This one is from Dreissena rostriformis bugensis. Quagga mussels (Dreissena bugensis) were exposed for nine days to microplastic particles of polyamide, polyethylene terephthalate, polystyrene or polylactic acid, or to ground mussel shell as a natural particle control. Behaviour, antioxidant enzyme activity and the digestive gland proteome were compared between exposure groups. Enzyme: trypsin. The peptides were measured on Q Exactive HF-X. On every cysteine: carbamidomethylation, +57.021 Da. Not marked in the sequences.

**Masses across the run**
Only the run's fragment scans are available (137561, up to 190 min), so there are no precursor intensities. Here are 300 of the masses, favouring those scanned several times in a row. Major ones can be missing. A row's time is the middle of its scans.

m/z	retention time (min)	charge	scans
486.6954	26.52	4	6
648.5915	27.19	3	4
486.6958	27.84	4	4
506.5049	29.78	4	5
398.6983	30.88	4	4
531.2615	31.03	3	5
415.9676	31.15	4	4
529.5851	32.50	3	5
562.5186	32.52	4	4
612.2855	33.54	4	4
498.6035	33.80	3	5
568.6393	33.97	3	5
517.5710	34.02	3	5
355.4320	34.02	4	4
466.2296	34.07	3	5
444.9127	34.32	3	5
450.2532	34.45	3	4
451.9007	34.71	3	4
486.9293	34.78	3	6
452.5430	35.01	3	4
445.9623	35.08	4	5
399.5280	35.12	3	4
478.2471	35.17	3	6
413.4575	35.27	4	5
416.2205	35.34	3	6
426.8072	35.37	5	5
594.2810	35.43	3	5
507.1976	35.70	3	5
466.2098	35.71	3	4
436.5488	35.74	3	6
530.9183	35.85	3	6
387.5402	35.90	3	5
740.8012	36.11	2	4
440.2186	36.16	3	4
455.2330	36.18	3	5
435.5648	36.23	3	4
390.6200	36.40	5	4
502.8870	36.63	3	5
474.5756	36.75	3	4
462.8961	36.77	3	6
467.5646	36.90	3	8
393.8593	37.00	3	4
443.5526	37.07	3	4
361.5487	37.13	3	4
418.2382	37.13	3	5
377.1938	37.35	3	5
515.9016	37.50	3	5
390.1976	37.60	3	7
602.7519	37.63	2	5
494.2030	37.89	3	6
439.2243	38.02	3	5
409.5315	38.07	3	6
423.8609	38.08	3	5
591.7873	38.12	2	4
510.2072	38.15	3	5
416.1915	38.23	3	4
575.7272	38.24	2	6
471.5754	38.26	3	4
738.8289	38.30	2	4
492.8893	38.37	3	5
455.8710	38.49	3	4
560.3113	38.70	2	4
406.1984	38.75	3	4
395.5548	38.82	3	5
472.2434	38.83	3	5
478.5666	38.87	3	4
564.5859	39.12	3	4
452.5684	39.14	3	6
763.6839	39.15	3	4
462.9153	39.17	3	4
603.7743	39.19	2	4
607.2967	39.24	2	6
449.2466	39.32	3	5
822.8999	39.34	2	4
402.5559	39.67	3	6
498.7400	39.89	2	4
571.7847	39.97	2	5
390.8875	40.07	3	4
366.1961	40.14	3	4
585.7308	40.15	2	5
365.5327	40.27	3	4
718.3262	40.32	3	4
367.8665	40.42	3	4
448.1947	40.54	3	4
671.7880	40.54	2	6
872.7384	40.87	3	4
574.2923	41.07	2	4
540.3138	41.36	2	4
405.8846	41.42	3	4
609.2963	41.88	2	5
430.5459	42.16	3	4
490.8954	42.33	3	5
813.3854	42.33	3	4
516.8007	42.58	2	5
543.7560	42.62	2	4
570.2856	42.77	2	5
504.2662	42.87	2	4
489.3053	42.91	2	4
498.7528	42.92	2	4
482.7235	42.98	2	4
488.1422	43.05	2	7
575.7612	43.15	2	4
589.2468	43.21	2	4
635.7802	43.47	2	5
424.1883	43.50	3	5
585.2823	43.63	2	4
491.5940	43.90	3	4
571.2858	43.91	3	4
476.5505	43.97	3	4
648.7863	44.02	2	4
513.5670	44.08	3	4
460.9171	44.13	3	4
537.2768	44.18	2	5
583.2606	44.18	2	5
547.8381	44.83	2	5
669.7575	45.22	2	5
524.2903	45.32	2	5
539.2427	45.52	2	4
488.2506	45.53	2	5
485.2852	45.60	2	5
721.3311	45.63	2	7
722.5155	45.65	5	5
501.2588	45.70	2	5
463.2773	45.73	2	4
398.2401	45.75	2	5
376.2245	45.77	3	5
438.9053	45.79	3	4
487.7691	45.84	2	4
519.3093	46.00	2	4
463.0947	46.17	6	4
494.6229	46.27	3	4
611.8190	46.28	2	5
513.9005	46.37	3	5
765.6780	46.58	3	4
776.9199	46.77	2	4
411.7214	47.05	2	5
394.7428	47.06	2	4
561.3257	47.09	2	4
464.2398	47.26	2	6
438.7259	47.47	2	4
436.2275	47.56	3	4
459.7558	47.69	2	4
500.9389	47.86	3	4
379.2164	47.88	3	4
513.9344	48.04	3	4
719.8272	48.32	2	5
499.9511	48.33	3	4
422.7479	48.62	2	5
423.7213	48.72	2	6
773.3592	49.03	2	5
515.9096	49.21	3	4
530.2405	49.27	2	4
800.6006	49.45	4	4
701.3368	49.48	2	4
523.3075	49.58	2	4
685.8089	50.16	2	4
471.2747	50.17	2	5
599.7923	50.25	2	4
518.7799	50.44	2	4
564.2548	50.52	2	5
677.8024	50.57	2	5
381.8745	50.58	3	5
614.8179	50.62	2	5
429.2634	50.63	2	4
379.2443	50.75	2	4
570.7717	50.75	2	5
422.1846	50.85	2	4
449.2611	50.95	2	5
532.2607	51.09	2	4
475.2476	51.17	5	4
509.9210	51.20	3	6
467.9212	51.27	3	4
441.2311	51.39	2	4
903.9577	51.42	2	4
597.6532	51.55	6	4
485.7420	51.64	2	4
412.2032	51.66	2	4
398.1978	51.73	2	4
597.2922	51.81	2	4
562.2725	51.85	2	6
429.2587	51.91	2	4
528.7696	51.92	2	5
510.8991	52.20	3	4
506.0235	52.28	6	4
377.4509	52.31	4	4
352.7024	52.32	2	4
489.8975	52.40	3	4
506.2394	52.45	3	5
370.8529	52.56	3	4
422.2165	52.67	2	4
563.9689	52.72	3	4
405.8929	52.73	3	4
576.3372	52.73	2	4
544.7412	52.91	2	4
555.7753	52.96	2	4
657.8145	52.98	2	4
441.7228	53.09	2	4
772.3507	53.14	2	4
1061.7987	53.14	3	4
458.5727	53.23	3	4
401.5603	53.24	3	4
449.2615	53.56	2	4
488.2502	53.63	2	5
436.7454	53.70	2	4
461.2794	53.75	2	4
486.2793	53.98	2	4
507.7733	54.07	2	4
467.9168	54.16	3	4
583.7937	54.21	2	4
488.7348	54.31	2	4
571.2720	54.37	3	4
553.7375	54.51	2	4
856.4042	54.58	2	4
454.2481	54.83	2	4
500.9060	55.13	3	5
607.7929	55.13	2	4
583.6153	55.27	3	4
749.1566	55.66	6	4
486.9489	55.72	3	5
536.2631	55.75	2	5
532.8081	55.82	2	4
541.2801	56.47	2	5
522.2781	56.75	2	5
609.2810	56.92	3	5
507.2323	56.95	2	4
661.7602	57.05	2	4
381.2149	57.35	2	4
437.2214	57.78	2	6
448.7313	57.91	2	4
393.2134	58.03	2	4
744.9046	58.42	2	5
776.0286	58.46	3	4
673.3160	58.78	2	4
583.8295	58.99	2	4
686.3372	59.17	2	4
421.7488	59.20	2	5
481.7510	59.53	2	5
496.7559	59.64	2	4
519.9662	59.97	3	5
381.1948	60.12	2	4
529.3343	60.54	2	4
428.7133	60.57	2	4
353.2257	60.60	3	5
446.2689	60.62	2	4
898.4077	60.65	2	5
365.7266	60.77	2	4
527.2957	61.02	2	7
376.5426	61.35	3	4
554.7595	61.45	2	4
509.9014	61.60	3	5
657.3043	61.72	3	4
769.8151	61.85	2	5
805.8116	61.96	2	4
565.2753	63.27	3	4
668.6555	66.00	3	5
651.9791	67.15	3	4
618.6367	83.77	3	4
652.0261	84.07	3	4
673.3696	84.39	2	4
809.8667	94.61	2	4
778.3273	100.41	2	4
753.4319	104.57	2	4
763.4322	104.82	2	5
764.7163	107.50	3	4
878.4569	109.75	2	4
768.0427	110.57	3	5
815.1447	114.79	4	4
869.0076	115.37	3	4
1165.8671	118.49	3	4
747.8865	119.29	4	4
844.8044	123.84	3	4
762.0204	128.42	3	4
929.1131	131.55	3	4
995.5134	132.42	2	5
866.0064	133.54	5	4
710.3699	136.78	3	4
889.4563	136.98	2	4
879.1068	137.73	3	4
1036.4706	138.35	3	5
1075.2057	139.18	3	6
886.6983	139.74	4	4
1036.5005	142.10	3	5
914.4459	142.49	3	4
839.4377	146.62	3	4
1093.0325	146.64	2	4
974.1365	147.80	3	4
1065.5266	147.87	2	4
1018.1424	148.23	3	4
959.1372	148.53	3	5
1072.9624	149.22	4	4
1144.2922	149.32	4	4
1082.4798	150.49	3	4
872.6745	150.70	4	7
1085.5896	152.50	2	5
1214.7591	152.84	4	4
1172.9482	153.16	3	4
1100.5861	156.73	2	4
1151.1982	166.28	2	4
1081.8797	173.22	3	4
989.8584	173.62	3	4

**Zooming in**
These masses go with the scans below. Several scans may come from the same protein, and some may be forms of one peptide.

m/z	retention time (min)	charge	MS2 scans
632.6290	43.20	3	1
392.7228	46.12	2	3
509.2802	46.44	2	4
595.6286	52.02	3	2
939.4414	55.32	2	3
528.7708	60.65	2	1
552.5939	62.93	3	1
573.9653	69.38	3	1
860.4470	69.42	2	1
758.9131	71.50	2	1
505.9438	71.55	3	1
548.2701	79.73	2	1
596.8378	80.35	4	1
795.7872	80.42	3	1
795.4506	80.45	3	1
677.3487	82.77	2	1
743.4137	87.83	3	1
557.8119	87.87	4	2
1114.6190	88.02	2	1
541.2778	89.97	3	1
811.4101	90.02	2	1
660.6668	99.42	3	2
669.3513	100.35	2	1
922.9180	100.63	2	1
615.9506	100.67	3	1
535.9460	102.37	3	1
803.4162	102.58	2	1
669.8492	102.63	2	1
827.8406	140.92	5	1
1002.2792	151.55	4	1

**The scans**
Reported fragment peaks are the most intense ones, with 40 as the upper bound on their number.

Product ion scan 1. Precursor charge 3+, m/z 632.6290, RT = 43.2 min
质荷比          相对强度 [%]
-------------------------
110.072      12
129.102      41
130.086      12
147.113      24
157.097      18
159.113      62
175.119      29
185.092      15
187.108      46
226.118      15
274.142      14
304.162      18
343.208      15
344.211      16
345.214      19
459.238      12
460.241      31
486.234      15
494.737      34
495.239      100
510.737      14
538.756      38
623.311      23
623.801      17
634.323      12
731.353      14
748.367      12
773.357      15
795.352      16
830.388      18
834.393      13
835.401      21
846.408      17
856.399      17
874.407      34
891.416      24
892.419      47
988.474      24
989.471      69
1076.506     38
Peak assignments: 147.113 [y1], 795.352 [y7], 510.737 [y9^2], 773.357 [b7], 874.407 [b8], 486.234 [b9^2], 129.102 [y1-18], 130.086 [y1-17], 731.353 [y7-64], 856.399 [b8-18], 846.408 [a8]
Peptide: MVERGEATPQDVDTAM(+15.99)K via the M+2 peak - highly likely, 90%
Source protein: Hydroxyacyl-coenzyme A dehydrogenase, mitochondrial (DPMN_035721, A0A9D4RN86, Dreissena polymorpha)

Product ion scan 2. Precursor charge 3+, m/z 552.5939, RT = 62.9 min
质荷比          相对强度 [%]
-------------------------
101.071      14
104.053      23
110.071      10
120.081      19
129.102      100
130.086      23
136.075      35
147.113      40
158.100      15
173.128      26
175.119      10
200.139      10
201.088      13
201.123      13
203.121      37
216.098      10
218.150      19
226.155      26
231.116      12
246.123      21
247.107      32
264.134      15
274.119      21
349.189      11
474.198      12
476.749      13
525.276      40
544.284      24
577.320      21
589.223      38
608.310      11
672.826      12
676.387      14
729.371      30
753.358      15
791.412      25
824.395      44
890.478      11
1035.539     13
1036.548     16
Peak assignments: 147.113 [y1], 218.150 [y2], 349.189 [y3], 753.358 [y7], 824.395 [y8], 476.749 [y9^2], 525.276 [y10^2], 129.102 [y1-18], 130.086 [y1-17], 200.139 [y2-18], 201.123 [y2-17], 274.119 [b2-18], 474.198 [b4-18], 589.223 [b5-18], 101.071 [a1], 264.134 [a2], 201.088 [internal AE], 226.155 [internal PK], 104.053 [imm M], 120.081 [imm F], 136.075 [imm Y]
Peptide: QYAEDPKAGEAFMAK - almost certain, 99%
Source protein: Hydroxyacyl-coenzyme A dehydrogenase, mitochondrial (DPMN_035721, A0A9D4RN86, Dreissena polymorpha)

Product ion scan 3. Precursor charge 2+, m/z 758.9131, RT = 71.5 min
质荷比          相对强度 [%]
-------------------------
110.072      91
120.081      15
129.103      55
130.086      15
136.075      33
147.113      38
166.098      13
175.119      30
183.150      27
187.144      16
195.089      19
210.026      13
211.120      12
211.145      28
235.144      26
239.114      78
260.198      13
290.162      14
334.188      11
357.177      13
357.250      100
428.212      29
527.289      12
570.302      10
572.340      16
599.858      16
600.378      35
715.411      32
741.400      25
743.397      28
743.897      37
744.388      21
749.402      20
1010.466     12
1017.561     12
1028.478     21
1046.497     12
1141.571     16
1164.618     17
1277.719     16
Peak assignments: 147.113 [y1], 260.198 [y2], 357.250 [y3], 1017.561 [y10], 1164.618 [y11], 1277.719 [y12], 239.114 [b2], 570.302 [b5], 1046.497 [b10], 129.103 [y1-18], 130.086 [y1-17], 334.188 [b3-18], 428.212 [b8-17^2], 1028.478 [b10-18], 1141.571 [b11-18], 211.120 [a2], 749.402 [p-18^2], 183.150 [internal IP-28], 211.145 [internal IP], 110.072 [imm H], 120.081 [imm F]
Peptide: HTIFASNTSSIPIK via the M+1 peak - almost certain, 99%
Source protein: Hydroxyacyl-coenzyme A dehydrogenase, mitochondrial (DPMN_035721, A0A9D4RN86, Dreissena polymorpha)

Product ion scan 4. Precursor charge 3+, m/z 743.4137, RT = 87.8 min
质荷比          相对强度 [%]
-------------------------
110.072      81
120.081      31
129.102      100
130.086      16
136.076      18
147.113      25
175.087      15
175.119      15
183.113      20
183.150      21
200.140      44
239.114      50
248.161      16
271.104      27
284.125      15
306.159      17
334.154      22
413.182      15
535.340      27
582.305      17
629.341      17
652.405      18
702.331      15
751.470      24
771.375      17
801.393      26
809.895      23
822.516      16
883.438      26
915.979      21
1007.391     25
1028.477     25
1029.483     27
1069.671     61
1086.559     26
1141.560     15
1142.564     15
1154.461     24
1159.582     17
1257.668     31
Peak assignments: 147.113 [y1], 248.161 [y2], 1069.671 [y10], 535.340 [y10^2], 239.114 [b2], 771.375 [b7], 1159.582 [b11], 129.102 [y1-18], 130.086 [y1-17], 1028.477 [b10-18], 1029.483 [b10-17], 1141.560 [b11-18], 1142.564 [b11-17], 652.405 [internal PIKEIA], 110.072 [imm H], 120.081 [imm F]
Peptide: HTIFASNTSSIPIKEIAVATK - highly likely, 90%
Source protein: Hydroxyacyl-coenzyme A dehydrogenase, mitochondrial (DPMN_035721, A0A9D4RN86, Dreissena polymorpha)

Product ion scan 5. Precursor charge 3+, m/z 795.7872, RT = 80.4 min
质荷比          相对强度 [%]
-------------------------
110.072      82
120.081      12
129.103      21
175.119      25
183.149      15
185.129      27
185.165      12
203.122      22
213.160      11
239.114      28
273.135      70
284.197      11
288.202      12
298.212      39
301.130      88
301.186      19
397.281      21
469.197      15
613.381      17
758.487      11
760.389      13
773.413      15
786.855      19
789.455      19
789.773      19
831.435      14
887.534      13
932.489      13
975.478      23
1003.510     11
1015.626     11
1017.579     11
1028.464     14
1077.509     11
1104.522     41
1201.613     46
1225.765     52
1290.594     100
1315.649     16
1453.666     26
Peak assignments: 175.119 [y1], 758.487 [y7], 887.534 [y8], 1015.626 [y9], 1225.765 [y11], 613.381 [y11^2], 239.114 [b2], 789.773 [p-17^3], 284.197 [internal IAV], 301.186 [internal ATK], 110.072 [imm H], 120.081 [imm F]
Peptide: HTIFASNTSSIPIKEIAVATKR via the M+1 peak - highly likely, 90%
Source protein: Hydroxyacyl-coenzyme A dehydrogenase, mitochondrial (DPMN_035721, A0A9D4RN86, Dreissena polymorpha)

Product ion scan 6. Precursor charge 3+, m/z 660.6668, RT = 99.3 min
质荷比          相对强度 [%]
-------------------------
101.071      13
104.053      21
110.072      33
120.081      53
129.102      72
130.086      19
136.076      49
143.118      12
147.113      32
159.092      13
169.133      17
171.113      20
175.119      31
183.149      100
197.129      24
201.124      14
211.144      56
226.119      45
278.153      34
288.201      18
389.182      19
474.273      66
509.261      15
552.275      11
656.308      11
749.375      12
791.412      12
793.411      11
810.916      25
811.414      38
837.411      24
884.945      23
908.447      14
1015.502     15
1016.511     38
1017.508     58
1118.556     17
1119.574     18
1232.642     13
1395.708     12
Peak assignments: 147.113 [y1], 278.153 [y2], 474.273 [y4], 749.375 [b7], 129.102 [y1-18], 130.086 [y1-17], 908.447 [b16-18^2], 104.053 [imm M], 110.072 [imm H], 120.081 [imm F], 136.076 [imm Y]
Peptide: MDKFGGLHYFNPVPVMK - highly likely, 90%
Source protein: Hydroxyacyl-coenzyme A dehydrogenase, mitochondrial (DPMN_035721, A0A9D4RN86, Dreissena polymorpha)

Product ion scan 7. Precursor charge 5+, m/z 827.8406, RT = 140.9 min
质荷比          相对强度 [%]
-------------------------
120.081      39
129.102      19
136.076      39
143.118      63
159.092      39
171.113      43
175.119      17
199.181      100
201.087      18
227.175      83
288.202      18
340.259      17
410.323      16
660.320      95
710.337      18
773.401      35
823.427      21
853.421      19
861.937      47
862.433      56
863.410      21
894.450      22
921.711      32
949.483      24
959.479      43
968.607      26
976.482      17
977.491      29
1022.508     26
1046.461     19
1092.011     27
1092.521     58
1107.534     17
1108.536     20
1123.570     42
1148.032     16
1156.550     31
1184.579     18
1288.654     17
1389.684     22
Peak assignments: 710.337 [y5], 823.427 [y6], 1123.570 [y9], 861.937 [y14^2], 1107.534 [y18^2], 1184.579 [y20^2], 227.175 [b2], 340.259 [b3], 129.102 [y1-18], 853.421 [y14-17^2], 199.181 [a2], 120.081 [imm F], 136.076 [imm Y], 862.433 [y14^2 13C]
Peptide: LLLIAGEPLREPVVQHGPFVMNTEQQITQAIEDYRK via the M+2 peak - about even, 50%; else LLLIAGEPLREPVVQ(+0.98)HGPFVMNTEQQITQAIEDYRK via the M+1 peak - less likely, 20%; else LLLIAGEPLREPVVQHGPFVMN(+0.98)TEQQITQAIEDYRK via the M+1 peak - less likely, 15%
A deamidated peptide is hard to tell from a heavier isotope of the unmodified one.
Source protein: Pirin (DPMN_080106, A0A9D3YUH9, Dreissena polymorpha)

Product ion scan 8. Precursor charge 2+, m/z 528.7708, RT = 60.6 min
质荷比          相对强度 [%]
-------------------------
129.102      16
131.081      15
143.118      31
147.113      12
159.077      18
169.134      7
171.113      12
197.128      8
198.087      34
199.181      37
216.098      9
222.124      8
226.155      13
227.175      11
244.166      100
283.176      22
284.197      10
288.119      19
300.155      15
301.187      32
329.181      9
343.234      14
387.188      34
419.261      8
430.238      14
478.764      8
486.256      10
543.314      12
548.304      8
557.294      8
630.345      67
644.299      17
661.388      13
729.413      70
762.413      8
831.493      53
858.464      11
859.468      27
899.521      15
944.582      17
Peak assignments: 644.299 [y6], 171.113 [b2], 300.155 [b3], 143.118 [a2]
Peptide: LGEIPGADER - highly likely, 90%
Source protein: Pirin (DPMN_080106, A0A9D3YUH9, Dreissena polymorpha)
Further peaks fit a co-eluting peptide: GTGIVSAEVPK, 2+, precursor 529.30. Ions: 147.113 [y1], 159.077 [b2], 216.098 [b3], 244.166 [y2], 329.181 [b4], 343.234 [y3], 543.314 [y5], 630.345 [y6], 729.413 [y7], 899.521 [y9]

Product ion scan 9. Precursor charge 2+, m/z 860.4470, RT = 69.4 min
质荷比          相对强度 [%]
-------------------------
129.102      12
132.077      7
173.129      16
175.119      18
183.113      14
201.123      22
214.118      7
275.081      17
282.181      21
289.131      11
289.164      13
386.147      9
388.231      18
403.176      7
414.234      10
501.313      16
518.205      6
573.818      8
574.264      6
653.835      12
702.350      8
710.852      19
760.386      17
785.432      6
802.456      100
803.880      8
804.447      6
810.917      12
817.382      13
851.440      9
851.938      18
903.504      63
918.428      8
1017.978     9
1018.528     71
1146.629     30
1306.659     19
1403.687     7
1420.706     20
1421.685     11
Peak assignments: 175.119 [y1], 289.164 [y2], 388.231 [y3], 501.313 [y4], 802.456 [y7], 903.504 [y8], 1018.528 [y9], 1146.629 [y10], 573.818 [y10^2], 1306.659 [y11], 653.835 [y11^2], 1420.706 [y12], 710.852 [y12^2], 760.386 [y13^2], 810.917 [y14^2], 201.123 [b2], 414.234 [b4], 574.264 [b5], 702.350 [b6], 817.382 [b7], 918.428 [b8], 785.432 [y7-17], 1403.687 [y12-17], 183.113 [b2-18], 282.181 [b3-18], 173.129 [a2], 851.440 [p-18^2], 851.938 [p-17^2], 214.118 [internal VN], 275.081 [internal NC], 289.131 [internal CK], 403.176 [internal NCK], 518.205 [internal NCKD]
Peptide: VTVNCKDTPGFIVNR - almost certain, 99%
Source protein: Hydroxyacyl-coenzyme A dehydrogenase, mitochondrial (DPMN_035721, A0A9D4RN86, Dreissena polymorpha)

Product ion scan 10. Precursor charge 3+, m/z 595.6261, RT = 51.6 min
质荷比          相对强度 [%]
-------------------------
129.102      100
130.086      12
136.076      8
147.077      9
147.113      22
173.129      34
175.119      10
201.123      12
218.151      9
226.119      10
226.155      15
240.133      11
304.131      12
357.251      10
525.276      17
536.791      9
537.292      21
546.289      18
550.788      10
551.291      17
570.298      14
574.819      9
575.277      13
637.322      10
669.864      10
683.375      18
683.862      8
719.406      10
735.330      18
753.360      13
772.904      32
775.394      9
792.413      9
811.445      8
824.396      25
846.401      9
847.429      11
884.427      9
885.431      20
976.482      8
Peak assignments: 147.113 [y1], 218.151 [y2], 753.360 [y7], 824.396 [y8], 525.276 [y10^2], 735.330 [b6], 129.102 [y1-18], 130.086 [y1-17], 201.123 [y2-17], 240.133 [b2-17], 136.076 [imm Y]
Peptide: KQYAEDPKAGEAFMAK via the M+1 peak - highly likely, 90%
Source protein: Hydroxyacyl-coenzyme A dehydrogenase, mitochondrial (DPMN_035721, A0A9D4RN86, Dreissena polymorpha)

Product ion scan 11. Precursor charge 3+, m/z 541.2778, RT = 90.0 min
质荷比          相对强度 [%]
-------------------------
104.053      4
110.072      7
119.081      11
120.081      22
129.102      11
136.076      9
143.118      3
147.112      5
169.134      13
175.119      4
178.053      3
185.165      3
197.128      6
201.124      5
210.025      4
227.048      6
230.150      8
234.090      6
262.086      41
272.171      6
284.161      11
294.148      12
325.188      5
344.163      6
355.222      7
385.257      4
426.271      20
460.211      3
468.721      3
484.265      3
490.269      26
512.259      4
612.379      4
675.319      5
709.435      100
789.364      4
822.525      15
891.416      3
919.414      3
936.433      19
Peak assignments: 147.112 [y1], 294.148 [y2], 490.269 [y4], 512.259 [b5], 675.319 [b6], 936.433 [b8], 468.721 [b8^2], 129.102 [y1-18], 230.150 [y2-64], 426.271 [y4-64], 919.414 [b8-17], 460.211 [b8-17^2], 484.265 [a5], 344.163 [internal PVM(+15.99)], 104.053 [imm M], 110.072 [imm H], 120.081 [imm F], 136.076 [imm Y]
Peptide: FGGLHYFNPVPVM(+15.99)K - highly likely, 90%
Source protein: Hydroxyacyl-coenzyme A dehydrogenase, mitochondrial (DPMN_035721, A0A9D4RN86, Dreissena polymorpha)

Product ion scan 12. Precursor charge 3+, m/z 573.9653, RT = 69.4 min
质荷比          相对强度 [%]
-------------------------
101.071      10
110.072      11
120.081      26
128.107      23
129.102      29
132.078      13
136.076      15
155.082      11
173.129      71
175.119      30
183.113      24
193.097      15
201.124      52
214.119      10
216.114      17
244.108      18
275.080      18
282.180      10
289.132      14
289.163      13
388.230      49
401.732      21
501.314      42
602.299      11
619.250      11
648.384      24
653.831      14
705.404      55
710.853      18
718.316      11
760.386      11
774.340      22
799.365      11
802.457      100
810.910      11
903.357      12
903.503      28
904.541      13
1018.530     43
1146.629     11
The same neutral mass as scan 9, at another charge and at about the same time. Shared peaks include scan 9's y7, y8, y9, y10, y11^2, y12^2, y13^2 and y14^2.
Peak assignments: 175.119 [y1], 289.163 [y2], 388.230 [y3], 501.314 [y4], 648.384 [y5], 705.404 [y6], 802.457 [y7], 401.732 [y7^2], 903.503 [y8], 1018.530 [y9], 1146.629 [y10], 653.831 [y11^2], 710.853 [y12^2], 760.386 [y13^2], 810.910 [y14^2], 201.124 [b2], 183.113 [b2-18], 282.180 [b3-18], 173.129 [a2], 155.082 [internal PG], 214.119 [internal VN], 275.080 [internal NC], 289.132 [internal CK], 120.081 [imm F]
Peptide: VTVNCKDTPGFIVNR - almost certain, 99%
Source protein: Hydroxyacyl-coenzyme A dehydrogenase, mitochondrial (DPMN_035721, A0A9D4RN86, Dreissena polymorpha)

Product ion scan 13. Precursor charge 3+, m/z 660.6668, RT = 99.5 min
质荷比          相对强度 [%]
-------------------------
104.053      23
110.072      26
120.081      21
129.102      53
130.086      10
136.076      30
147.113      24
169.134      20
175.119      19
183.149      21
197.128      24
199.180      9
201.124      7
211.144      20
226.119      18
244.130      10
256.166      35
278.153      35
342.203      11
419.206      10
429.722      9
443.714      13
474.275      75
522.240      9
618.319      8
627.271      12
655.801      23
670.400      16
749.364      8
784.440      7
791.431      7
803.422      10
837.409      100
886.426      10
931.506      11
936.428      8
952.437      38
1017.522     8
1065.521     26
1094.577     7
The same precursor as scan 6 and at about the same time. The peaks in common include scan 6's b7, y1, y2 and y4.
Peak assignments: 147.113 [y1], 278.153 [y2], 474.275 [y4], 670.400 [y6], 784.440 [y7], 931.506 [y8], 1094.577 [y9], 803.422 [y14^2], 522.240 [b4], 749.364 [b7], 886.426 [b8], 443.714 [b8^2], 655.801 [b11^2], 129.102 [y1-18], 130.086 [y1-17], 169.134 [internal PV-28], 197.128 [internal PV], 244.130 [internal DK], 104.053 [imm M], 110.072 [imm H], 120.081 [imm F], 136.076 [imm Y]
Peptide: MDKFGGLHYFNPVPVMK - almost certain, 99%
Source protein: Hydroxyacyl-coenzyme A dehydrogenase, mitochondrial (DPMN_035721, A0A9D4RN86, Dreissena polymorpha)

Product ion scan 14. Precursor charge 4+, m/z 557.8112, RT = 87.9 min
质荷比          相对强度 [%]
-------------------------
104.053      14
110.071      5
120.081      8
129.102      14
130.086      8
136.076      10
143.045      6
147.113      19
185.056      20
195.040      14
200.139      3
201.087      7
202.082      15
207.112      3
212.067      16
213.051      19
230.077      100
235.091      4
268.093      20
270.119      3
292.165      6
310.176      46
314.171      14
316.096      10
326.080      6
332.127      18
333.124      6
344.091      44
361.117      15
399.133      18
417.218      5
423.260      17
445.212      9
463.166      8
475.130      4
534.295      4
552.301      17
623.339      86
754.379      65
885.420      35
Peak assignments: 147.113 [y1], 129.102 [y1-18], 130.086 [y1-17], 552.301 [b5-18], 110.071 [imm H], 120.081 [imm F]
Peptide: HTIFASNTSSIPIKEIAVATK - about even, 50%; else EVVISDYNAKVSVSITFTKK - less likely, 10%
Different peptides fit this precursor.
Source protein: Hydroxyacyl-coenzyme A dehydrogenase, mitochondrial (DPMN_035721, A0A9D4RN86, Dreissena polymorpha), if the peptide is right
Further peaks fit a co-eluting peptide: DNMMAEIYK, 2+, precursor 557.75. Ions: 230.077 [b2], 310.176 [y2], 361.117 [b3], 423.260 [y3], 623.339 [y5], 754.379 [y6], 885.420 [y7]

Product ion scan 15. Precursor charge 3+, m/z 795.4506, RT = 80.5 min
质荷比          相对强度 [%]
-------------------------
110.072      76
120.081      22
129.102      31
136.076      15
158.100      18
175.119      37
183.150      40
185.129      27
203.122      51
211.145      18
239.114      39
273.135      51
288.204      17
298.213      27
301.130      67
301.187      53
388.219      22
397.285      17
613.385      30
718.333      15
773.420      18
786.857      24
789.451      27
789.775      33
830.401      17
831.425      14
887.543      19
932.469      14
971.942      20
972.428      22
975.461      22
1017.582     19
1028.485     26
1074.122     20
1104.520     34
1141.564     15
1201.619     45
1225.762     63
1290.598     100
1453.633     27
Against scan 4, this peptide measures about 156.11 Da heavier. Recurring here: that scan's b2. Moved by the same mass, divided by the ion's charge: scan 4's y10 to 1225.762 (y11 here), y10^2 to 613.385 (y11^2 here).
Peak assignments: 175.119 [y1], 1225.762 [y11], 613.385 [y11^2], 239.114 [b2], 1028.485 [b10-18], 1141.564 [b11-18], 789.451 [p-18^3], 789.775 [p-17^3], 301.187 [internal ATK], 110.072 [imm H], 120.081 [imm F]
Peptide: HTIFASNTSSIPIKEIAVATKR - about even, 60%
Source protein: Hydroxyacyl-coenzyme A dehydrogenase, mitochondrial (DPMN_035721, A0A9D4RN86, Dreissena polymorpha), if the peptide is right

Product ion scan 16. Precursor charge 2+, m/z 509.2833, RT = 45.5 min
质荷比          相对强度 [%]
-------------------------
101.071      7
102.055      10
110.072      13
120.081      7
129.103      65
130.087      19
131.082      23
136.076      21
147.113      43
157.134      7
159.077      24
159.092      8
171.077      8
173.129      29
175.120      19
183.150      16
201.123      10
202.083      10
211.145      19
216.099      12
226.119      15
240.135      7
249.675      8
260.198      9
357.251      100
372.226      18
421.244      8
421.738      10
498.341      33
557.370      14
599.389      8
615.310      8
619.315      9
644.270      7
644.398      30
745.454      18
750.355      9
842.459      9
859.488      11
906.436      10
Peak assignments: 147.113 [y1], 260.198 [y2], 357.251 [y3], 557.370 [y5], 644.398 [y6], 745.454 [y7], 859.488 [y8], 159.077 [b2], 129.103 [y1-18], 130.087 [y1-17], 842.459 [y8-17], 421.244 [y8-18^2], 421.738 [y8-17^2], 131.082 [a2], 173.129 [internal SI-28], 183.150 [internal IP-28], 201.123 [internal SI], 202.083 [internal SN], 211.145 [internal IP], 216.099 [internal NT]
Peptide: ASNTSSIPIK - almost certain, 99%
Source protein: Hydroxyacyl-coenzyme A dehydrogenase, mitochondrial (DPMN_035721, A0A9D4RN86, Dreissena polymorpha)

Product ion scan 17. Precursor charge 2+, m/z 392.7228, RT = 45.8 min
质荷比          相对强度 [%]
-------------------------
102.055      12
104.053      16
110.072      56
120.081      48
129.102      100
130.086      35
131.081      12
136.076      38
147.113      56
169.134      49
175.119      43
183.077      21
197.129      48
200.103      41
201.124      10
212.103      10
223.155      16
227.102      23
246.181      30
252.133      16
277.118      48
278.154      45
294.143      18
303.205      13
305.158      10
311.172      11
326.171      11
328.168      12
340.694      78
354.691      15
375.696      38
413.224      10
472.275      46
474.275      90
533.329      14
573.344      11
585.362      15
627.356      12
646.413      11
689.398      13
Relative to scan 6, this peptide measures about 1195.55 Da lighter. The peaks in common include scan 6's y1, y2 and y4.
Peak assignments: 147.113 [y1], 278.154 [y2], 474.275 [y4], 573.344 [y5], 212.103 [b2], 311.172 [b3], 129.102 [y1-18], 130.086 [y1-17], 294.143 [b3-17], 328.168 [internal PVM], 104.053 [imm M]
Peptide: NPVPVMK - highly likely, 90%
Source protein: Hydroxyacyl-coenzyme A dehydrogenase, mitochondrial (DPMN_035721, A0A9D4RN86, Dreissena polymorpha)

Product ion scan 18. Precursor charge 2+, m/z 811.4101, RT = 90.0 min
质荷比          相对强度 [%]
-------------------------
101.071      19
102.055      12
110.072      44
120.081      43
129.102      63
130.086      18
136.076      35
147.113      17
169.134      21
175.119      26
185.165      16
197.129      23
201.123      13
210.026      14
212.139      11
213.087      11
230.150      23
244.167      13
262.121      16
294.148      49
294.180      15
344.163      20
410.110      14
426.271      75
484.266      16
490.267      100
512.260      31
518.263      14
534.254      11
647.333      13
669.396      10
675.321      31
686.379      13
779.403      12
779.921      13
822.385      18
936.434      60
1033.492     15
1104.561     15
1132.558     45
The same neutral mass as scan 11, at another charge and at about the same time. Recurring here: that scan's b5, b6, b8, y1, y2 and y4.
Peak assignments: 147.113 [y1], 294.148 [y2], 490.267 [y4], 686.379 [y6], 262.121 [b3], 512.260 [b5], 675.321 [b6], 822.385 [b7], 936.434 [b8], 1033.492 [b9], 1132.558 [b10], 129.102 [y1-18], 130.086 [y1-17], 230.150 [y2-64], 426.271 [y4-64], 484.266 [a5], 647.333 [a6], 1104.561 [a10], 169.134 [internal PV-28], 197.129 [internal PV], 294.180 [internal PVP], 344.163 [internal PVM(+15.99)], 110.072 [imm H], 120.081 [imm F], 136.076 [imm Y]
Peptide: FGGLHYFNPVPVM(+15.99)K - almost certain, 99%
Source protein: Hydroxyacyl-coenzyme A dehydrogenase, mitochondrial (DPMN_035721, A0A9D4RN86, Dreissena polymorpha)

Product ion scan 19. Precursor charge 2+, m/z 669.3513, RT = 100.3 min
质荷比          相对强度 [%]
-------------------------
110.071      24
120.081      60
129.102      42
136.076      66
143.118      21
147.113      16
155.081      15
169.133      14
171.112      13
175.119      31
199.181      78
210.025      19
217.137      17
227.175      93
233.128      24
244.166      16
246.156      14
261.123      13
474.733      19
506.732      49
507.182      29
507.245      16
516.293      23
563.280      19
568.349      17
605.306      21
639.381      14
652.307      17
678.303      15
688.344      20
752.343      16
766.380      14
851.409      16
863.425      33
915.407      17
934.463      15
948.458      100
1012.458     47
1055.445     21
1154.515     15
Peak assignments: 175.119 [y1], 605.306 [y5], 752.343 [y6], 915.407 [y7], 1012.458 [y8], 506.732 [y8^2], 227.175 [b2], 688.344 [y6-64], 851.409 [y7-64], 948.458 [y8-64], 474.733 [y8-64^2], 568.349 [b5-18], 199.181 [a2], 136.076 [imm Y]
Peptide: LLVPYM(+15.99)MEAVR - highly likely, 95%
Source protein: Hydroxyacyl-coenzyme A dehydrogenase, mitochondrial (DPMN_035721, A0A9D4RN86, Dreissena polymorpha)

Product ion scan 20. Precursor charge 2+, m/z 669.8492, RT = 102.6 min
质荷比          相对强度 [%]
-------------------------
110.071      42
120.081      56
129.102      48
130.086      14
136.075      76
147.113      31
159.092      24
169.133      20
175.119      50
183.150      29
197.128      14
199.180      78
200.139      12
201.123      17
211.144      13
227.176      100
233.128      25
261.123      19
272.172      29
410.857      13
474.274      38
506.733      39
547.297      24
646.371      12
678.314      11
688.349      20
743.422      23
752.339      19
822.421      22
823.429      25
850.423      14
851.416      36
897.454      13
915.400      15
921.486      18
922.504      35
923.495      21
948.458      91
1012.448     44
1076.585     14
Peak assignments: 175.119 [y1], 474.274 [y4], 752.339 [y6], 915.400 [y7], 1012.448 [y8], 506.733 [y8^2], 227.176 [b2], 688.349 [y6-64], 948.458 [y8-64], 199.180 [a2], 136.075 [imm Y]
Peptide: LLVPYMM(+15.99)EAVR via the M+1 peak - about even, 60%; else LLVPYM(+15.99)MEAVR via the M+1 peak - about even, 40%
Too few site-determining ions to place the modification firmly.
Source protein: Hydroxyacyl-coenzyme A dehydrogenase, mitochondrial (DPMN_035721, A0A9D4RN86, Dreissena polymorpha)

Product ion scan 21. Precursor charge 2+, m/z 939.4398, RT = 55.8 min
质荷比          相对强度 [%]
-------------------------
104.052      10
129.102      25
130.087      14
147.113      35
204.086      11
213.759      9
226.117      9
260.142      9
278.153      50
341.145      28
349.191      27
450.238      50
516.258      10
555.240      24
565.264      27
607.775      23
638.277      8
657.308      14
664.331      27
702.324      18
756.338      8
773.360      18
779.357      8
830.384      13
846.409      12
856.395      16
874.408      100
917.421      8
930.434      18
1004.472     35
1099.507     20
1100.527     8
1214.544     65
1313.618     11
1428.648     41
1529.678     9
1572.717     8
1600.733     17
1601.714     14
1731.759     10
Peak assignments: 147.113 [y1], 278.153 [y2], 349.191 [y3], 450.238 [y4], 565.264 [y5], 664.331 [y6], 779.357 [y7], 1004.472 [y9], 516.258 [b4], 702.324 [b6], 773.360 [b7], 874.408 [b8], 1099.507 [b10], 1214.544 [b11], 607.775 [b11^2], 1313.618 [b12], 657.308 [b12^2], 1428.648 [b13], 1529.678 [b14], 1600.733 [b15], 1731.759 [b16], 129.102 [y1-18], 130.087 [y1-17], 260.142 [y2-18], 756.338 [b7-17], 856.395 [b8-18], 846.409 [a8], 930.434 [p-18^2], 226.117 [internal PQ], 341.145 [internal PQD], 555.240 [internal PQDVD], 104.052 [imm M]
Peptide: MVERGEATPQDVDTAMK - almost certain, 99%
Source protein: Hydroxyacyl-coenzyme A dehydrogenase, mitochondrial (DPMN_035721, A0A9D4RN86, Dreissena polymorpha)

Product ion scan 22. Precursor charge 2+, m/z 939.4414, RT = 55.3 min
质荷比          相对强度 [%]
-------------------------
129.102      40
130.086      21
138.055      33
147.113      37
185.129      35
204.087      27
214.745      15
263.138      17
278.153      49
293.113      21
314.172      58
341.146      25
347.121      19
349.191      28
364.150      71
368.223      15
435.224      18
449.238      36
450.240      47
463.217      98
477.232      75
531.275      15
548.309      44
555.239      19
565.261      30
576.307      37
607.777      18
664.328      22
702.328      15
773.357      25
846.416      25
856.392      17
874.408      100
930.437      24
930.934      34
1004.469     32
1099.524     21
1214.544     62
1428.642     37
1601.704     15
Same precursor as scan 21. Shared peaks include that scan's b13, y1, y2, y3, y4, y5, y6 and y9.
Peak assignments: 147.113 [y1], 278.153 [y2], 349.191 [y3], 450.240 [y4], 565.261 [y5], 664.328 [y6], 1004.469 [y9], 702.328 [b6], 773.357 [b7], 874.408 [b8], 1099.524 [b10], 1214.544 [b11], 607.777 [b11^2], 1428.642 [b13], 129.102 [y1-18], 130.086 [y1-17], 856.392 [b8-18], 477.232 [b9-18^2], 846.416 [a8], 930.437 [p-18^2], 930.934 [p-17^2], 341.146 [internal PQD], 555.239 [internal PQDVD]
Peptide: MVERGEATPQDVDTAMK - almost certain, 99%
Source protein: Hydroxyacyl-coenzyme A dehydrogenase, mitochondrial (DPMN_035721, A0A9D4RN86, Dreissena polymorpha)

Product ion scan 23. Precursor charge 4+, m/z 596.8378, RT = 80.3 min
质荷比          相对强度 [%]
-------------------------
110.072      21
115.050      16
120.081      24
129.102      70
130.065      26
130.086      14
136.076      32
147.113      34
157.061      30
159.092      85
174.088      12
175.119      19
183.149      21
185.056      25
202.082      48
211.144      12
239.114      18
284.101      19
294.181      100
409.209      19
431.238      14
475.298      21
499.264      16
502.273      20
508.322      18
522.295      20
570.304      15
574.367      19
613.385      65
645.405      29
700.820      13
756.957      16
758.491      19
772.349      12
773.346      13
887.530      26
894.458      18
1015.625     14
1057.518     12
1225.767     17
Compared with scan 4, the neutral mass is about 156.10 Da heavier. Shared peaks include scan 4's b2. Shifted by that mass, divided by the ion's charge: scan 4's y10 to 1225.767 (y11 here), y10^2 to 613.385 (y11^2 here).
Peak assignments: 175.119 [y1], 475.298 [y4], 574.367 [y5], 645.405 [y6], 758.491 [y7], 887.530 [y8], 1015.625 [y9], 508.322 [y9^2], 1225.767 [y11], 613.385 [y11^2], 756.957 [y14^2], 239.114 [b2], 499.264 [b4], 570.304 [b5], 110.072 [imm H], 120.081 [imm F]
Peptide: HTIFASNTSSIPIKEIAVATKR - almost certain, 99%
Source protein: Hydroxyacyl-coenzyme A dehydrogenase, mitochondrial (DPMN_035721, A0A9D4RN86, Dreissena polymorpha)

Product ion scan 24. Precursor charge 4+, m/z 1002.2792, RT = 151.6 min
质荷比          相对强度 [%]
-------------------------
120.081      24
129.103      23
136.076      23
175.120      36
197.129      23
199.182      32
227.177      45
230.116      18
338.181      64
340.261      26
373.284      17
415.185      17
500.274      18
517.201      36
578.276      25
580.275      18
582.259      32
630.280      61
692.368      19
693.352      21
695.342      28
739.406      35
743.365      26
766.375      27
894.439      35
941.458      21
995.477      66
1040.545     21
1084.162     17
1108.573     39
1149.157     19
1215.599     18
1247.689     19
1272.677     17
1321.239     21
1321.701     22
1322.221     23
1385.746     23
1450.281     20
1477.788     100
Peak assignments: 175.120 [y1], 338.181 [y2], 582.259 [y4], 695.342 [y5], 766.375 [y6], 894.439 [y7], 995.477 [y8], 1108.573 [y9], 227.177 [b2], 340.261 [b3], 1149.157 [b21^2], 1321.239 [b24^2], 1247.689 [b23-18^2], 199.182 [a2], 197.129 [internal PV], 230.116 [internal TQ], 120.081 [imm F], 136.076 [imm Y]
Peptide: LLLIAGEPLREPVVQHGPFVMNTEQQITQAIEDYR via the M+1 peak - more likely than not, 65%; else LLLIAGEPLREPVVQHGPFVMN(+0.98)TEQQITQAIEDYR - less likely, 15%
A deamidated peptide is hard to tell from a heavier isotope of the unmodified one.
Source protein: Pirin (DPMN_080106, A0A9D3YUH9, Dreissena polymorpha)

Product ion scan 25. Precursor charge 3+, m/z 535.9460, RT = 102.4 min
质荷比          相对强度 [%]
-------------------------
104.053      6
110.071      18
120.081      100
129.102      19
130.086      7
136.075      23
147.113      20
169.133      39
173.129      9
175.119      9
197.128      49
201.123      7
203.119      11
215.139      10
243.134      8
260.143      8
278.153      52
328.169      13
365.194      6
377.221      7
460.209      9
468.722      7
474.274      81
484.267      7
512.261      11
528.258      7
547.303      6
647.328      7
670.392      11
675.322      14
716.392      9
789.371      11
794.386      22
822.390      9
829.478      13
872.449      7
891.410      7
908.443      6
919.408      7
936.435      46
Relative to scan 18, this peptide measures about 15.99 Da lighter. The peaks in common include that scan's b5, b6, b7, b8 and y1. Shifted by that mass: that scan's y2 to 278.153, y4 to 474.274, y6 to 670.392.
Peak assignments: 147.113 [y1], 278.153 [y2], 377.221 [y3], 474.274 [y4], 670.392 [y6], 512.261 [b5], 675.322 [b6], 822.390 [b7], 936.435 [b8], 468.722 [b8^2], 129.102 [y1-18], 130.086 [y1-17], 260.143 [y2-18], 919.408 [b8-17], 460.209 [b8-17^2], 484.267 [a5], 647.328 [a6], 908.443 [a8], 169.133 [internal PV-28], 197.128 [internal PV], 328.169 [internal PVM], 365.194 [internal GGLH], 104.053 [imm M], 110.071 [imm H], 120.081 [imm F], 136.075 [imm Y]
Peptide: FGGLHYFNPVPVMK - almost certain, 99%
Source protein: Hydroxyacyl-coenzyme A dehydrogenase, mitochondrial (DPMN_035721, A0A9D4RN86, Dreissena polymorpha)

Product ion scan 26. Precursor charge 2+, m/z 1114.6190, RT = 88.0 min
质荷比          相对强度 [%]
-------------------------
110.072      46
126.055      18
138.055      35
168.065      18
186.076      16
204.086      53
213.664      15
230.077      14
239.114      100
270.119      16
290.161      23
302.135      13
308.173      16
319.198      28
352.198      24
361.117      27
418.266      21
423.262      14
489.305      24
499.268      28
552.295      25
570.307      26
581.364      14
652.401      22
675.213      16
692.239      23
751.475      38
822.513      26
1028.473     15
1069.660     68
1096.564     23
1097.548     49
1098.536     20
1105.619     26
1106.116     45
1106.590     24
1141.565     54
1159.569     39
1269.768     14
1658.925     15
The same neutral mass as scan 4, in a different charge state and at about the same time. Shared peaks include scan 4's b2, b11 and y10.
Peak assignments: 319.198 [y3], 418.266 [y4], 489.305 [y5], 1069.660 [y10], 1269.768 [y12], 1658.925 [y16], 239.114 [b2], 352.198 [b3], 499.268 [b4], 570.307 [b5], 1159.569 [b11], 552.295 [b5-18], 1028.473 [b10-18], 1141.565 [b11-18], 1105.619 [p-18^2], 1106.116 [p-17^2], 581.364 [internal PIKEI], 652.401 [internal PIKEIA], 110.072 [imm H]
Peptide: HTIFASNTSSIPIKEIAVATK - highly likely, 90%
Source protein: Hydroxyacyl-coenzyme A dehydrogenase, mitochondrial (DPMN_035721, A0A9D4RN86, Dreissena polymorpha)

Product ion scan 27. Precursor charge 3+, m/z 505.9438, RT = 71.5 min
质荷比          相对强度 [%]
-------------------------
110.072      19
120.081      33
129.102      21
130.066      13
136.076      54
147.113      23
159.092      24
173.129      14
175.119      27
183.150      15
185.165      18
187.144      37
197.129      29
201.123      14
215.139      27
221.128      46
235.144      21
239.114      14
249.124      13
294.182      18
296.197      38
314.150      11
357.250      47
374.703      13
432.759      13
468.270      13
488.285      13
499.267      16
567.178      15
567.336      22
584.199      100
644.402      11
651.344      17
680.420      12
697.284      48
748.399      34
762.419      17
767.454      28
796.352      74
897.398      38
Against scan 16, this peptide measures about 498.26 Da heavier. Shared peaks include that scan's y1, y3 and y6.
Peak assignments: 147.113 [y1], 357.250 [y3], 644.402 [y6], 239.114 [b2], 499.267 [b4], 129.102 [y1-18], 110.072 [imm H], 120.081 [imm F]
Peptide: HTIFASNTSSIPIK - highly likely, 90%
Source protein: Hydroxyacyl-coenzyme A dehydrogenase, mitochondrial (DPMN_035721, A0A9D4RN86, Dreissena polymorpha)

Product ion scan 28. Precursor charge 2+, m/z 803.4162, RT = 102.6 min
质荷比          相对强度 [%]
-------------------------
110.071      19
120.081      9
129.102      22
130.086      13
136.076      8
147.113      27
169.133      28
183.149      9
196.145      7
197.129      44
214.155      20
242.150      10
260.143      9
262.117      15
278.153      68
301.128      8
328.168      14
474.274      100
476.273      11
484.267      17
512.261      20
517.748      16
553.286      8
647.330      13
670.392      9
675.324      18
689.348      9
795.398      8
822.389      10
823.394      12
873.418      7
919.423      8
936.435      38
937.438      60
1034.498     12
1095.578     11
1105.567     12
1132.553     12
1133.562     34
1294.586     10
The same neutral mass as scan 25, at another charge and at about the same time. Shared peaks include scan 25's b5, b6, b7, b8, y1, y2, y4 and y6.
Peak assignments: 147.113 [y1], 278.153 [y2], 474.274 [y4], 670.392 [y6], 262.117 [b3], 512.261 [b5], 675.324 [b6], 822.389 [b7], 936.435 [b8], 1132.553 [b10], 129.102 [y1-18], 130.086 [y1-17], 260.143 [y2-18], 484.267 [a5], 647.330 [a6], 169.133 [internal PV-28], 197.129 [internal PV], 301.128 [internal HY], 328.168 [internal PVM], 110.071 [imm H], 120.081 [imm F], 136.076 [imm Y]
Peptide: FGGLHYFNPVPVMK - almost certain, 99%
Source protein: Hydroxyacyl-coenzyme A dehydrogenase, mitochondrial (DPMN_035721, A0A9D4RN86, Dreissena polymorpha)

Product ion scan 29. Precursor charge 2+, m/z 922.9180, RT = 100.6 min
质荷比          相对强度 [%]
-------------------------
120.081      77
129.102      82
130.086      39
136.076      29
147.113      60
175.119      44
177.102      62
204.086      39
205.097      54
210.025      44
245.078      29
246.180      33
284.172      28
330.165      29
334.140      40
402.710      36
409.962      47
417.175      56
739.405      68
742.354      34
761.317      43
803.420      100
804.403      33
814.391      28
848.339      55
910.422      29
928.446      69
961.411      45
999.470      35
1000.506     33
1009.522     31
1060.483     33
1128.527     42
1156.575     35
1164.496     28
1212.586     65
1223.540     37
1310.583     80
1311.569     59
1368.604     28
Peak assignments: 147.113 [y1], 284.172 [y2], 761.317 [y6], 848.339 [y7], 961.411 [y8], 1060.483 [y9], 1223.540 [y10], 1310.583 [y11], 205.097 [b2], 334.140 [b3], 129.102 [y1-18], 130.086 [y1-17], 417.175 [b4-18], 177.102 [a2], 330.165 [internal ETV], 120.081 [imm F], 136.076 [imm Y]
Peptide: GFETVSYVISGEMCHK via the M+1 peak - almost certain, 99%
Source protein: Pirin (DPMN_080106, A0A9D3YUH9, Dreissena polymorpha)

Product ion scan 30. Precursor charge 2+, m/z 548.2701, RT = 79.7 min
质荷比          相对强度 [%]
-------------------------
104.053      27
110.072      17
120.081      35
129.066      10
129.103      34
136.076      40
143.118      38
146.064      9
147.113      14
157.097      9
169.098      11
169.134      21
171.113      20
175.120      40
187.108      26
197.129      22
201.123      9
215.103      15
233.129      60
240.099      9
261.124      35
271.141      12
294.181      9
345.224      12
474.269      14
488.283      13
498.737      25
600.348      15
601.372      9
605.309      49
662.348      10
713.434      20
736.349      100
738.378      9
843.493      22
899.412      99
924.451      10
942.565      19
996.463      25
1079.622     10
Peak assignments: 175.120 [y1], 345.224 [y3], 474.269 [y4], 605.309 [y5], 736.349 [y6], 899.412 [y7], 996.463 [y8], 498.737 [y8^2], 197.129 [b2], 169.134 [a2], 143.118 [internal AV-28], 171.113 [internal AV], 233.129 [internal PY-28], 261.124 [internal PY], 104.053 [imm M], 136.076 [imm Y]
Peptide: VPYMMEAVR - almost certain, 99%
Source protein: Hydroxyacyl-coenzyme A dehydrogenase, mitochondrial (DPMN_035721, A0A9D4RN86, Dreissena polymorpha)

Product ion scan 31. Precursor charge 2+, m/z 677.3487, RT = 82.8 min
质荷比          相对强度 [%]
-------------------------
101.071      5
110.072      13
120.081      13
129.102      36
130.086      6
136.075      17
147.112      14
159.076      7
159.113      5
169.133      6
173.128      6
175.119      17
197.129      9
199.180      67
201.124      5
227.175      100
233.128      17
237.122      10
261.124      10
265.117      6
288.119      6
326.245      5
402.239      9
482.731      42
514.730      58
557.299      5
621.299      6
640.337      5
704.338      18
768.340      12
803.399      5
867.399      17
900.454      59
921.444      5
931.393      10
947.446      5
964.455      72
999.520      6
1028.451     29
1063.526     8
Relative to scan 19, this peptide measures about 15.99 Da heavier. Shared peaks include scan 19's b2 and y1. Moved by the same mass, divided by the ion's charge: that scan's y5 to 621.299, y6 to 768.340, y7 to 931.393, y8 to 1028.451, y8^2 to 514.730.
Peak assignments: 175.119 [y1], 621.299 [y5], 768.340 [y6], 931.393 [y7], 1028.451 [y8], 514.730 [y8^2], 227.175 [b2], 326.245 [b3], 557.299 [y5-64], 704.338 [y6-64], 867.399 [y7-64], 964.455 [y8-64], 482.731 [y8-64^2], 1063.526 [y9-64], 199.180 [a2], 169.133 [internal VP-28], 197.129 [internal VP], 233.128 [internal PY-28], 261.124 [internal PY], 136.075 [imm Y]
Peptide: LLVPYM(+15.99)M(+15.99)EAVR - almost certain, 99%
Source protein: Hydroxyacyl-coenzyme A dehydrogenase, mitochondrial (DPMN_035721, A0A9D4RN86, Dreissena polymorpha)

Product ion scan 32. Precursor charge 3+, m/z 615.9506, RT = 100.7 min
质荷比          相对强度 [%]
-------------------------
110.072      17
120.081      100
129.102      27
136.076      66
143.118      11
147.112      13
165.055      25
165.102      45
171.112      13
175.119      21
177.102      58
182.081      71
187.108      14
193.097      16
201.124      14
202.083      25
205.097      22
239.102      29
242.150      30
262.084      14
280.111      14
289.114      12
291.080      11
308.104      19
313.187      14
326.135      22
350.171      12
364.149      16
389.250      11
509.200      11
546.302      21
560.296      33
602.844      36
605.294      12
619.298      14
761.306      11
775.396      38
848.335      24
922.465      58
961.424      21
Peak assignments: 147.112 [y1], 761.306 [y6], 848.335 [y7], 961.424 [y8], 205.097 [b2], 129.102 [y1-18], 177.102 [a2], 350.171 [internal VSY], 110.072 [imm H], 120.081 [imm F], 136.076 [imm Y]
Peptide: GFETVSYVISGEMCHK via the M+2 peak - highly likely, 85%
Source protein: Pirin (DPMN_080106, A0A9D3YUH9, Dreissena polymorpha)

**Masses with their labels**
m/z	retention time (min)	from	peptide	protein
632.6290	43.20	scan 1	MVERGEATPQDVDTAM(+15.99)K via the M+2 peak	Hydroxyacyl-coenzyme A dehydrogenase, mitochondrial (A0A9D4RN86)
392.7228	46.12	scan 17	NPVPVMK	Hydroxyacyl-coenzyme A dehydrogenase, mitochondrial (A0A9D4RN86)
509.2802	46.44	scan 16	ASNTSSIPIK	Hydroxyacyl-coenzyme A dehydrogenase, mitochondrial (A0A9D4RN86)
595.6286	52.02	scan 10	KQYAEDPKAGEAFMAK via the M+1 peak	Hydroxyacyl-coenzyme A dehydrogenase, mitochondrial (A0A9D4RN86)
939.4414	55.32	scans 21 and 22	MVERGEATPQDVDTAMK	Hydroxyacyl-coenzyme A dehydrogenase, mitochondrial (A0A9D4RN86)
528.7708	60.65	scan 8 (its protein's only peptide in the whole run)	LGEIPGADER	Pirin (A0A9D3YUH9) (rests on one peptide)
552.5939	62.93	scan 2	QYAEDPKAGEAFMAK	Hydroxyacyl-coenzyme A dehydrogenase, mitochondrial (A0A9D4RN86)
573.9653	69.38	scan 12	VTVNCKDTPGFIVNR	Hydroxyacyl-coenzyme A dehydrogenase, mitochondrial (A0A9D4RN86)
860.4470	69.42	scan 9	VTVNCKDTPGFIVNR	Hydroxyacyl-coenzyme A dehydrogenase, mitochondrial (A0A9D4RN86)
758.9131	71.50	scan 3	HTIFASNTSSIPIK via the M+1 peak	Hydroxyacyl-coenzyme A dehydrogenase, mitochondrial (A0A9D4RN86)
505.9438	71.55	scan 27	HTIFASNTSSIPIK	Hydroxyacyl-coenzyme A dehydrogenase, mitochondrial (A0A9D4RN86)
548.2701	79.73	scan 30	VPYMMEAVR	Hydroxyacyl-coenzyme A dehydrogenase, mitochondrial (A0A9D4RN86)
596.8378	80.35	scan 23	HTIFASNTSSIPIKEIAVATKR	Hydroxyacyl-coenzyme A dehydrogenase, mitochondrial (A0A9D4RN86)
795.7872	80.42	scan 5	HTIFASNTSSIPIKEIAVATKR via the M+1 peak	Hydroxyacyl-coenzyme A dehydrogenase, mitochondrial (A0A9D4RN86)
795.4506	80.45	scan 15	HTIFASNTSSIPIKEIAVATKR (uncertain)	Hydroxyacyl-coenzyme A dehydrogenase, mitochondrial (A0A9D4RN86), if the peptide is right
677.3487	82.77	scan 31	LLVPYM(+15.99)M(+15.99)EAVR	Hydroxyacyl-coenzyme A dehydrogenase, mitochondrial (A0A9D4RN86)
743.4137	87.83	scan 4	HTIFASNTSSIPIKEIAVATK	Hydroxyacyl-coenzyme A dehydrogenase, mitochondrial (A0A9D4RN86)
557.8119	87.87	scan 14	HTIFASNTSSIPIKEIAVATK (only a guess)	Hydroxyacyl-coenzyme A dehydrogenase, mitochondrial (A0A9D4RN86), if the peptide is right
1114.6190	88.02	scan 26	HTIFASNTSSIPIKEIAVATK	Hydroxyacyl-coenzyme A dehydrogenase, mitochondrial (A0A9D4RN86)
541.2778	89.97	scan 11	FGGLHYFNPVPVM(+15.99)K	Hydroxyacyl-coenzyme A dehydrogenase, mitochondrial (A0A9D4RN86)
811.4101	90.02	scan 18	FGGLHYFNPVPVM(+15.99)K	Hydroxyacyl-coenzyme A dehydrogenase, mitochondrial (A0A9D4RN86)
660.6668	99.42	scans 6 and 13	MDKFGGLHYFNPVPVMK	Hydroxyacyl-coenzyme A dehydrogenase, mitochondrial (A0A9D4RN86)
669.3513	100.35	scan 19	LLVPYM(+15.99)MEAVR	Hydroxyacyl-coenzyme A dehydrogenase, mitochondrial (A0A9D4RN86)
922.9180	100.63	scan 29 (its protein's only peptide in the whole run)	GFETVSYVISGEMCHK via the M+1 peak	Pirin (A0A9D3YUH9) (rests on one peptide)
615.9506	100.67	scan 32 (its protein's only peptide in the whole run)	GFETVSYVISGEMCHK via the M+2 peak	Pirin (A0A9D3YUH9) (rests on one peptide)
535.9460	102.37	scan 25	FGGLHYFNPVPVMK	Hydroxyacyl-coenzyme A dehydrogenase, mitochondrial (A0A9D4RN86)
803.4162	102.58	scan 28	FGGLHYFNPVPVMK	Hydroxyacyl-coenzyme A dehydrogenase, mitochondrial (A0A9D4RN86)
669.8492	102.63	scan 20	LLVPYMM(+15.99)EAVR via the M+1 peak (site uncertain)	Hydroxyacyl-coenzyme A dehydrogenase, mitochondrial (A0A9D4RN86)
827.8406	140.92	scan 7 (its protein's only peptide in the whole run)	LLLIAGEPLREPVVQHGPFVMNTEQQITQAIEDYRK via the M+2 peak (uncertain)	Pirin (A0A9D3YUH9) (rests on one peptide)
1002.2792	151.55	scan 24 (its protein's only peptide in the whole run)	LLLIAGEPLREPVVQHGPFVMNTEQQITQAIEDYR via the M+1 peak (uncertain)	Pirin (A0A9D3YUH9) (rests on one peptide)

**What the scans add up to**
- Scans 1, 2, 3, 4, 5, 6, 9, 10, 11, 12, 13, 16, 17, 18, 19, 20, 21, 22, 23, 25, 26, 27, 28, 30 and 31: 13 peptides of Hydroxyacyl-coenzyme A dehydrogenase, mitochondrial (DPMN_035721, A0A9D4RN86, Dreissena polymorpha). These scans cover residues 75-90, 136-174 and 202-244 of its 310 residues. Scans 14 and 15 may belong here too.
- Scans 7, 8, 24, 29 and 32: 4 peptides of Pirin (DPMN_080106, A0A9D3YUH9, Dreissena polymorpha). These scans cover residues 65-80, 245-280 and 283-292 of its 312 residues.